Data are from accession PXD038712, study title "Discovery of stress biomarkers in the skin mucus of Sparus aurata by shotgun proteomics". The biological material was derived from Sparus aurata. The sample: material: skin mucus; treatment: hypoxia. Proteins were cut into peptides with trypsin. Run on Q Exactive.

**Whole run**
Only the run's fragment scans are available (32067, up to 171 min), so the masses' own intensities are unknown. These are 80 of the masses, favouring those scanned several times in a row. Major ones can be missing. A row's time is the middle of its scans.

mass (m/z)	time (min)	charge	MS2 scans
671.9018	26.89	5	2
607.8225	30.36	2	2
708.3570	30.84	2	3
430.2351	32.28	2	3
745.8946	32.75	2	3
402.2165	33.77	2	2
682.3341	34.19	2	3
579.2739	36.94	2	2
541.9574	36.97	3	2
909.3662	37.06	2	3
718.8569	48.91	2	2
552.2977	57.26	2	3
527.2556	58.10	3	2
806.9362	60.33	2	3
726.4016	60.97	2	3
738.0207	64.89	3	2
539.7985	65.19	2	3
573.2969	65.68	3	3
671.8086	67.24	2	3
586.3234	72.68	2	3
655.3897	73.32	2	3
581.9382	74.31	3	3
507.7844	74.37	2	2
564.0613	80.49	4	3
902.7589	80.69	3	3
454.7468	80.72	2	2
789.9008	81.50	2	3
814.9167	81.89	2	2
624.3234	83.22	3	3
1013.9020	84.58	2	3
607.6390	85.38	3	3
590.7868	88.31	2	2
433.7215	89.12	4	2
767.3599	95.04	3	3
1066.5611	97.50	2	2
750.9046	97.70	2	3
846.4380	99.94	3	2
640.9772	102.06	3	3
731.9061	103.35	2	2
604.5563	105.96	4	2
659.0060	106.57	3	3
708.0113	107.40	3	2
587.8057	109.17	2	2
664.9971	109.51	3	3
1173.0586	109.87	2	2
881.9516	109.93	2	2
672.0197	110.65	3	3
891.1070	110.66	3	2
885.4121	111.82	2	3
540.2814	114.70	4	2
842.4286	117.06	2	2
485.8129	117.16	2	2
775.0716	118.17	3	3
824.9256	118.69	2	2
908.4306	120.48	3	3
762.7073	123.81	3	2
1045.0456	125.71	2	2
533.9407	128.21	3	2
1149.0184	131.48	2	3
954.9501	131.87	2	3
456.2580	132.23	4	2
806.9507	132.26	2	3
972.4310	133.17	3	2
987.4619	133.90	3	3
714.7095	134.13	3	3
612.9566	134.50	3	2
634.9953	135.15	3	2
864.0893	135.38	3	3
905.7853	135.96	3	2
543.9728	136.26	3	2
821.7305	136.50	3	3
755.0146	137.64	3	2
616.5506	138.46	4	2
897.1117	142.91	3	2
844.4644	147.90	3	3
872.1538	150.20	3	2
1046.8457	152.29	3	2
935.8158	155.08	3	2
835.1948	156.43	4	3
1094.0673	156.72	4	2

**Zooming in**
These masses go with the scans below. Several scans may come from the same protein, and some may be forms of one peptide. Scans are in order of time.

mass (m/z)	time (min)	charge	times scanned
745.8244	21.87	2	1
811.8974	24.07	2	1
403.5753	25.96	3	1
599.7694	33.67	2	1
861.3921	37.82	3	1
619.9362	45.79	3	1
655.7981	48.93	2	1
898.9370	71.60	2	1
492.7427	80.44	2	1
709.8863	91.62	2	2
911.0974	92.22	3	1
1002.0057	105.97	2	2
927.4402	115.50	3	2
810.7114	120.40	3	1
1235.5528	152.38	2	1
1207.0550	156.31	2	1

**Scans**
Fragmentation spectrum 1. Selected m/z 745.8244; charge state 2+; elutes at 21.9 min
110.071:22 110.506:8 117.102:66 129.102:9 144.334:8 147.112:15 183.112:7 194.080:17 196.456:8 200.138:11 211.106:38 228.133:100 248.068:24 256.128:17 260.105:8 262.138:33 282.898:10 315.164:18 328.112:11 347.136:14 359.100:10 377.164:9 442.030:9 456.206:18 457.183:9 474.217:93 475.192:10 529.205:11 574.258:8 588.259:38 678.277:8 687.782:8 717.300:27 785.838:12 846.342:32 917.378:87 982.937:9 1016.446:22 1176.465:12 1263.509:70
Peptide matches:
* VQSC(+57.02)VAEENPDDK (99%)
Peak identities:
147.112	y1
262.138	y2
377.164	y3
474.217	y4
588.259	y5
717.300	y6
846.342	y7
917.378	y8
1016.446	y9
1176.465	y10
1263.509	y11
228.133	b2
315.164	b3
475.192	b4
574.258	b5
129.102	y1-H2O
456.206	y4-H2O
211.106	b2-NH3
457.183	b4-H2O
200.138	a2
248.068	internal SC(+57.02)
260.105	internal C(+57.02)V
328.112	internal PDD
347.136	internal SC(+57.02)V

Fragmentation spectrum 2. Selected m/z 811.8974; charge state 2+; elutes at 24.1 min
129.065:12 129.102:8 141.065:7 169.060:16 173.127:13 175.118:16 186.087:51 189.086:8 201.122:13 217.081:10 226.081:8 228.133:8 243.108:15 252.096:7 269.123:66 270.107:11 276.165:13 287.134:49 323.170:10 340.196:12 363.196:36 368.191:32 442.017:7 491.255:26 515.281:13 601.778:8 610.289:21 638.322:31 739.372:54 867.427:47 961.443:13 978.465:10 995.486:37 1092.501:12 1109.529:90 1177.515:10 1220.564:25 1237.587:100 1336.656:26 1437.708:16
Peptide matches:
* GQTVQNQQTFQSTR (99%)
Peak identities:
175.118	y1
276.165	y2
363.196	y3
491.255	y4
638.322	y5
739.372	y6
867.427	y7
995.486	y8
1109.529	y9
1237.587	y10
1336.656	y11
1437.708	y12
186.087	b2
287.134	b3
978.465	y8-NH3
1092.501	y9-NH3
1220.564	y10-NH3
169.060	b2-NH3
269.123	b3-H2O
270.107	b3-NH3
368.191	b4-H2O
610.289	b6-H2O
173.127	internal TV-CO
189.086	internal ST
201.122	internal TV
228.133	internal VQ
243.108	internal QN

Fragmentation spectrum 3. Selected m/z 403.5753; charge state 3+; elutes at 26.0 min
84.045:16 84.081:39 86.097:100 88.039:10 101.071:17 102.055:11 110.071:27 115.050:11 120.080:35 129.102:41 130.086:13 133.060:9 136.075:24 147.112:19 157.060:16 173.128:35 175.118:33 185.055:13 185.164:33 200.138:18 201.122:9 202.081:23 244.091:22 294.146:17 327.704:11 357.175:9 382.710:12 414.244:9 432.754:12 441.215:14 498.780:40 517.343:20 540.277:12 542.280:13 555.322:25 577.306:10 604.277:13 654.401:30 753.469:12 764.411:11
Peptide matches:
* VLDQVHTIKR (99%)
Peak identities:
175.118	y1
517.343	y4
654.401	y5
327.704	y5++
753.469	y6
498.780	y8++
555.322	y9++
200.138	y3-NH3++
432.754	y7-NH3++
185.164	a2
244.091	internal DQ
357.175	internal LDQ
84.045	Q-NH3 immonium
84.081	K-NH3 immonium
86.097	L/I immonium
88.039	D immonium
101.071	Q immonium
110.071	H immonium

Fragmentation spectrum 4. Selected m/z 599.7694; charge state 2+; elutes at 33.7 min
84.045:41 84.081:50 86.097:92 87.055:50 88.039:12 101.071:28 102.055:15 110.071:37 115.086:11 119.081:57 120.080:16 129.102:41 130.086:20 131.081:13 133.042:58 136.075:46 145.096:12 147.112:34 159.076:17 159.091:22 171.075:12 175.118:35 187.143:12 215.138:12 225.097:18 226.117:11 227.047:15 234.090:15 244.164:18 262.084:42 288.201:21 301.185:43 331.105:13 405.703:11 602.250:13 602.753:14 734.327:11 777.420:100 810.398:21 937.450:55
Peptide matches:
* TC(+57.02)C(+57.02)PQYTIR (99%)
Peak identities:
175.118	y1
288.201	y2
777.420	y6
937.450	y7
262.084	b2
234.090	a2
84.045	Q-NH3 immonium
86.097	L/I immonium
101.071	Q immonium
133.042	C(cam) immonium
136.075	Y immonium

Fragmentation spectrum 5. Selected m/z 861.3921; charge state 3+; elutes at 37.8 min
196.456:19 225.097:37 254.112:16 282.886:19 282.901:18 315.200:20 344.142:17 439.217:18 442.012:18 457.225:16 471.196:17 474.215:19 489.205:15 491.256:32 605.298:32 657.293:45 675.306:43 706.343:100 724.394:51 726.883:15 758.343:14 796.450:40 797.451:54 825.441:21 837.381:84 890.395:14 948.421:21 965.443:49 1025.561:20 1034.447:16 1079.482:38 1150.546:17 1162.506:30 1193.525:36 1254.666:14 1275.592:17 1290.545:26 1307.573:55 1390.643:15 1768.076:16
Peptide matches:
* HSTYSVTNGSQLNNNQMTNSQTR (99%)
Peak identities:
491.256	y4
605.298	y5
706.343	y6
837.381	y7
965.443	y8
1079.482	y9
1193.525	y10
1307.573	y11
225.097	b2
489.205	b4
675.306	b6
890.395	b8
474.215	b9++
1034.447	b10
1162.506	b11
1275.592	b12
948.421	y8-NH3
1290.545	y11-NH3
471.196	b4-H2O
657.293	b6-H2O
758.343	b7-H2O

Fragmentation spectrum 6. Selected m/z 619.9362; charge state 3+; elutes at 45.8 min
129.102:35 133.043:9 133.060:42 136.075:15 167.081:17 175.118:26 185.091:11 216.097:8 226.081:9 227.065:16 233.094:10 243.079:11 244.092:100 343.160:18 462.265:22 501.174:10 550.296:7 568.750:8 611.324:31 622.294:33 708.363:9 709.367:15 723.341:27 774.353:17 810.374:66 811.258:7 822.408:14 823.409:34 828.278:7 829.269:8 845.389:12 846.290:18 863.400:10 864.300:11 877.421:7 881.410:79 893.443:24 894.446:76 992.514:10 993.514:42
Peptide matches:
* EMGNSDETIASTC(+57.02)STVR (90%)
Peak identities:
175.118	y1
462.265	y4
622.294	y5
723.341	y6
810.374	y7
881.410	y8
864.300	b8
863.400	y8-H2O
243.079	b2-H2O
501.174	b5-H2O
846.290	b8-H2O
233.094	a2
133.043	C(cam) immonium

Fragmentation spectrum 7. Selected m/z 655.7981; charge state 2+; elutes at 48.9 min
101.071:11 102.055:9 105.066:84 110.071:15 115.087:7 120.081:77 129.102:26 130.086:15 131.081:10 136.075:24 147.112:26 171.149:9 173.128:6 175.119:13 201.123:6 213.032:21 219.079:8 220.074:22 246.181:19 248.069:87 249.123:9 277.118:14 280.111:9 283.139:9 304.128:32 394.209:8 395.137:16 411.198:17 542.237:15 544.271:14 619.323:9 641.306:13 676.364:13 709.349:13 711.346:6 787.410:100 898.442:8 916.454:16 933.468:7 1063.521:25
Peptide matches:
* SC(+57.02)FEPANQMVK (99%)
Peak identities:
147.112	y1
246.181	y2
619.323	y5
787.410	y7
394.209	y7++
916.454	y8
1063.521	y9
248.069	b2
395.137	b3
129.102	y1-H2O
130.086	y1-NH3
898.442	y8-H2O
220.074	a2
249.123	internal FE-CO
277.118	internal FE
283.139	internal PAN
411.198	internal PANQ
542.237	internal PANQM
641.306	internal PANQMV
101.071	Q immonium
102.055	E immonium
120.081	F immonium

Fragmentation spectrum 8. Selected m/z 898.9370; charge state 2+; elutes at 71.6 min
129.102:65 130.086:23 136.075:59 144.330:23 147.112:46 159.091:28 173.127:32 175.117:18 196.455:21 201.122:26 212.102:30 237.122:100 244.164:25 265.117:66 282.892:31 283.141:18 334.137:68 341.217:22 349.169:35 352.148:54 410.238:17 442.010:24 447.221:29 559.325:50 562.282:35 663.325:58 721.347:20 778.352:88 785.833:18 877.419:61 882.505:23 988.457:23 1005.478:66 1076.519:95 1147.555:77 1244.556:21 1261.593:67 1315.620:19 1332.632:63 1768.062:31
Peptide matches:
* TYSLANAAQVDTGGVSDK (99%)
Peak identities:
147.112	y1
349.169	y3
562.282	y6
663.325	y7
778.352	y8
877.419	y9
1005.478	y10
1076.519	y11
1147.555	y12
1261.593	y13
1332.632	y14
265.117	b2
352.148	b3
721.347	b7
129.102	y1-H2O
130.086	y1-NH3
988.457	y10-NH3
1244.556	y13-NH3
334.137	b3-H2O
447.221	b4-H2O
237.122	a2
173.127	internal SL-CO
201.122	internal SL
136.075	Y immonium

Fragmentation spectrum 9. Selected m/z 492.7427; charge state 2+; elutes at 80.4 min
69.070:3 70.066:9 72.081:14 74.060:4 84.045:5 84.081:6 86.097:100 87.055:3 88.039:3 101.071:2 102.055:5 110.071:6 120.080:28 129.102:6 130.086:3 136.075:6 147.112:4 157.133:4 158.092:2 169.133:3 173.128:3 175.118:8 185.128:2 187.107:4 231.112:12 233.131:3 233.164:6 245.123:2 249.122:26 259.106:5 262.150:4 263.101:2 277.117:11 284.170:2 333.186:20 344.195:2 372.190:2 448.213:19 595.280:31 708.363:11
Peptide matches:
* EFIFDASR (99%)
Peak identities:
175.118	y1
262.150	y2
333.186	y3
448.213	y4
595.280	y5
708.363	y6
277.117	b2
158.092	y1-NH3
245.123	y2-NH3
259.106	b2-H2O
372.190	b3-H2O
102.055	a1
249.122	a2
263.101	internal FD
84.045	E-H2O immonium
86.097	L/I immonium
88.039	D immonium
120.080	F immonium

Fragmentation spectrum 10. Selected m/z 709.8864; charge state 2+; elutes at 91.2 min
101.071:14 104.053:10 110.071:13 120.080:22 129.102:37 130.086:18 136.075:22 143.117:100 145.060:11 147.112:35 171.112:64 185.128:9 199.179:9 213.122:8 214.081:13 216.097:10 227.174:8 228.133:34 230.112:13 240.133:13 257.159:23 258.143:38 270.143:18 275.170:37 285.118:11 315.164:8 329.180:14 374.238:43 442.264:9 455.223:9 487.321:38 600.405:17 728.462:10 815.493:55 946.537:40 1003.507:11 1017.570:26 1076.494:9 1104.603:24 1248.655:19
Peptide matches:
* GLGSSAMSQILVQK (99%)
Peak identities:
147.112	y1
275.170	y2
374.238	y3
487.321	y4
600.405	y5
728.462	y6
815.493	y7
946.537	y8
1017.570	y9
1104.603	y10
1248.655	y12
171.112	b2
228.133	b3
315.164	b4
129.102	y1-H2O
130.086	y1-NH3
257.159	y2-H2O
258.143	y2-NH3
455.223	b6-H2O
143.117	a2
145.060	internal GS
199.179	internal IL-CO
216.097	internal SQ
227.174	internal IL
329.180	internal SQI
442.264	internal SQIL
101.071	Q immonium
104.053	M immonium

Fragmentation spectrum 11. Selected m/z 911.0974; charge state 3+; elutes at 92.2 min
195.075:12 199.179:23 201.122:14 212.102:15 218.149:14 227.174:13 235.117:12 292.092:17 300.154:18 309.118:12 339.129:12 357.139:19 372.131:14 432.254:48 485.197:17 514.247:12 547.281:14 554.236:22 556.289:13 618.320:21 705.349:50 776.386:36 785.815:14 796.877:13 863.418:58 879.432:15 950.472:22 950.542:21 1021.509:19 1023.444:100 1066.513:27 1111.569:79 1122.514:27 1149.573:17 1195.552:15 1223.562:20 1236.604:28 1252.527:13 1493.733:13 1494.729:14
Peptide matches:
* ESSAQLPHLWNSSATVC(+57.02)SASADGTVR (90%)
Peak identities:
432.254	y4
547.281	y5
618.320	y6
705.349	y7
776.386	y8
863.418	y9
1023.444	y10
1122.514	y11
1223.562	y12
1149.573	b10
357.139	b4-H2O
485.197	b5-H2O
201.122	internal TV
235.117	internal PH

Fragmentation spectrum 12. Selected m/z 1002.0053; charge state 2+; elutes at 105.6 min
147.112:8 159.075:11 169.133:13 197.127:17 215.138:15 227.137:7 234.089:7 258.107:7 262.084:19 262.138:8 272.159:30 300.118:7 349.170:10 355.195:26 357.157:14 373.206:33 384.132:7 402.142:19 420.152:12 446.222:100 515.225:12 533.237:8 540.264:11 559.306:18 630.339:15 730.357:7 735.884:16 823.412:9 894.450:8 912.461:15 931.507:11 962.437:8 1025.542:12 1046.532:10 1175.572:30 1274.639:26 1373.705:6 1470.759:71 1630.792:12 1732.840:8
Peptide matches:
* SAITC(+57.02)PVVEDTSLALPSDK (99%)
Peak identities:
147.112	y1
262.138	y2
349.170	y3
446.222	y4
559.306	y5
630.339	y6
931.507	y9
1046.532	y10
1175.572	y11
1274.639	y12
1373.705	y13
1470.759	y14
735.884	y14++
1630.792	y15
159.075	b2
272.159	b3
373.206	b4
533.237	b5
355.195	b4-H2O
515.225	b5-H2O
169.133	internal PV-CO
197.127	internal PV
215.138	internal IT
234.089	internal TC(+57.02)-CO
262.084	internal TC(+57.02)
300.118	internal PSD
357.157	internal C(+57.02)PV
540.264	internal PVVED

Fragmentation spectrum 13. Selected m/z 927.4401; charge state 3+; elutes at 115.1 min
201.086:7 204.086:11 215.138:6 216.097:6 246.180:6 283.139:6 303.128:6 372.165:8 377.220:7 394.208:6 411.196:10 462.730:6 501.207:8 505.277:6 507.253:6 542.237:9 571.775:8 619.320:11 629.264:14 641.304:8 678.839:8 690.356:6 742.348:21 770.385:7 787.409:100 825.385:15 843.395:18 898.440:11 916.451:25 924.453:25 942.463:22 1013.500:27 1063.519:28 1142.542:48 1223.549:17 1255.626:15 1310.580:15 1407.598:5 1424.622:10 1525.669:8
Compared with scan 7, the neutral mass is about 1469.72 Da heavier. Recurring here: scan 7's y2, y5, y7, y7++, y8 and y9.
Peptide matches:
* AYHEQLTVAEITNSC(+57.02)FEPANQMVK (99%)
Peak identities:
246.180	y2
377.220	y3
505.277	y4
619.320	y5
690.356	y6
787.409	y7
394.208	y7++
916.451	y8
1063.519	y9
1223.549	y10
1310.580	y11
1424.622	y12
1525.669	y13
372.165	b3
501.207	b4
629.264	b5
742.348	b6
843.395	b7
942.463	b8
1013.500	b9
507.253	b9++
1142.542	b10
571.775	b10++
1255.626	b11
678.839	b12++
770.385	y7-NH3
898.440	y8-H2O
1407.598	y12-NH3
825.385	b7-H2O
924.453	b8-H2O
462.730	b8-H2O++
201.086	internal AE
215.138	internal LT
216.097	internal TN
283.139	internal PAN
303.128	internal TNS
411.196	internal PANQ
542.237	internal PANQM
641.304	internal PANQMV

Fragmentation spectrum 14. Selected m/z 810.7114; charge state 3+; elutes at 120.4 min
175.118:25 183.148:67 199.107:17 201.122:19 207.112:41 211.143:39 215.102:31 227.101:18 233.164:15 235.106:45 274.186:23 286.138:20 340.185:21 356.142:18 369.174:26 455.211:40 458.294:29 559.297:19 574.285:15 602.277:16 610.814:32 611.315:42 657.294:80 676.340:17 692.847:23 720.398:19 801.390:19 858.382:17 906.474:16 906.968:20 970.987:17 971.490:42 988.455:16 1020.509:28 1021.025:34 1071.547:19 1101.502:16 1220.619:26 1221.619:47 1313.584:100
Peptide matches:
* PLEDFISDSLPDNSSHC(+57.02)LEVR (99%)
Peak identities:
175.118	y1
274.186	y2
676.340	y5
1101.502	y9
1313.584	y11
657.294	y11++
858.382	y15++
988.455	y17++
211.143	b2
340.185	b3
455.211	b4
602.277	b5
183.148	a2
574.285	a5
201.122	internal IS

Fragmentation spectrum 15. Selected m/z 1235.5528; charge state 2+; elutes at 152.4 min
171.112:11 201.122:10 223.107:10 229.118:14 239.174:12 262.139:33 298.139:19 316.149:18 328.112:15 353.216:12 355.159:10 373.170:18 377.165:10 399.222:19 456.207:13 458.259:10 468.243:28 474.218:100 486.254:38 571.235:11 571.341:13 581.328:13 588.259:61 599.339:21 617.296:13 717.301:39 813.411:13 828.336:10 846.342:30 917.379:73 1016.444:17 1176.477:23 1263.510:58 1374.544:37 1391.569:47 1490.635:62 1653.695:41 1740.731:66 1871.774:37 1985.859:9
Compared with scan 1, the neutral mass is about 979.46 Da heavier. Shared peaks include that scan's y4, y5, y6, y7, y8, y9, y10 and y11.
Peptide matches:
* GLIDSLMSYVQSC(+57.02)VAEENPDDK (90%)
Peak identities:
262.139	y2
377.165	y3
474.218	y4
588.259	y5
717.301	y6
846.342	y7
917.379	y8
1016.444	y9
1176.477	y10
1263.510	y11
1391.569	y12
1490.635	y13
1653.695	y14
1740.731	y15
1871.774	y16
171.112	b2
399.222	b4
486.254	b5
599.339	b6
456.207	y4-H2O
571.235	y5-NH3
828.336	y7-H2O
1374.544	y12-NH3
468.243	b5-H2O
581.328	b6-H2O
458.259	a5
571.341	a6
201.122	internal SL
229.118	internal ID
298.139	internal IDS-H2O
316.149	internal IDS
328.112	internal PDD

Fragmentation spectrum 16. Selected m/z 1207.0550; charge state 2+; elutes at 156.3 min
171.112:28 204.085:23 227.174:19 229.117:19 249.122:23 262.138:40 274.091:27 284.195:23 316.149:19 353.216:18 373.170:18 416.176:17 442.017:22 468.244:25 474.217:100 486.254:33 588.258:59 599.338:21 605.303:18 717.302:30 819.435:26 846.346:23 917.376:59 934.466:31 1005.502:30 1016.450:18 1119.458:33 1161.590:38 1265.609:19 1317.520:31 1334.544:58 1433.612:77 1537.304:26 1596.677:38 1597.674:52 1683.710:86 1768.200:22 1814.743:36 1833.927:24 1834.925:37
Compared with scan 15, the neutral mass is about 57.00 Da lighter. Recurring here: scan 15's b6, y2, y4, y5, y6, y7, y8 and y9. Shifted by that mass: scan 15's y10 to 1119.458, y12 to 1334.544, y13 to 1433.612, y14 to 1596.677, y15 to 1683.710.
Peptide matches:
* GLIDSLMSYVQSCVAEENPDDK (99%)
Peak identities:
262.138	y2
474.217	y4
588.258	y5
717.302	y6
846.346	y7
917.376	y8
1016.450	y9
1119.458	y10
1334.544	y12
1433.612	y13
1596.677	y14
1683.710	y15
1814.743	y16
171.112	b2
284.195	b3
486.254	b5
599.338	b6
1317.520	y12-NH3
468.244	b5-H2O
227.174	internal LI
229.117	internal ID
316.149	internal IDS
1597.674	y14 isotope

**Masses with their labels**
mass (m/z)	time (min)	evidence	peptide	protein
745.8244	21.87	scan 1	VQSC(+57.02)VAEENPDDK	PKP1
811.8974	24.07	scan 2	GQTVQNQQTFQSTR	PKP1
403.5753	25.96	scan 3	VLDQVHTIKR	PKP1
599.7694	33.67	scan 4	TC(+57.02)C(+57.02)PQYTIR	ATE1
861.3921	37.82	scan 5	HSTYSVTNGSQLNNNQMTNSQTR	PKP1
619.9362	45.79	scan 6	EMGNSDETIASTC(+57.02)STVR	PKP1
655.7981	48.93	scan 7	SC(+57.02)FEPANQMVK	TUBA4A
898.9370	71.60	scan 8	TYSLANAAQVDTGGVSDK	DHX29
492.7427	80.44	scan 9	EFIFDASR	PKP1
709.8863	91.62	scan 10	GLGSSAMSQILVQK	PKP1
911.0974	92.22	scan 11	ESSAQLPHLWNSSATVC(+57.02)SASADGTVR	fbxw12
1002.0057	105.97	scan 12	SAITC(+57.02)PVVEDTSLALPSDK	PKP1
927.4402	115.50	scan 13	AYHEQLTVAEITNSC(+57.02)FEPANQMVK	a variant or close relative of TUBA4A
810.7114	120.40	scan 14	PLEDFISDSLPDNSSHC(+57.02)LEVR	ATE1
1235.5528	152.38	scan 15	GLIDSLMSYVQSC(+57.02)VAEENPDDK	PKP1
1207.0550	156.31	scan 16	GLIDSLMSYVQSCVAEENPDDK	PKP1

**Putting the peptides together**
- Scans 1, 2, 3, 5, 6, 9, 10, 12, 15 and 16: 9 peptides of Plakophilin 1 (PKP1, A0A671YI06). These scans cover residues 9-27, 36-45, 169-182, 186-208, 427-448, 503-510, 561-574 and 630-646 of its 727 residues.
- Scans 4 and 14: 2 peptides of Arginyl-tRNA--protein transferase 1 (ATE1, A0A671WXU5). These scans cover residues 68-76 and 238-258 of its 546 residues.
- Scans 7 and 13: 2 peptides of Tubulin alpha chain (TUBA4A, A0A671Z4W3) or of its close relatives.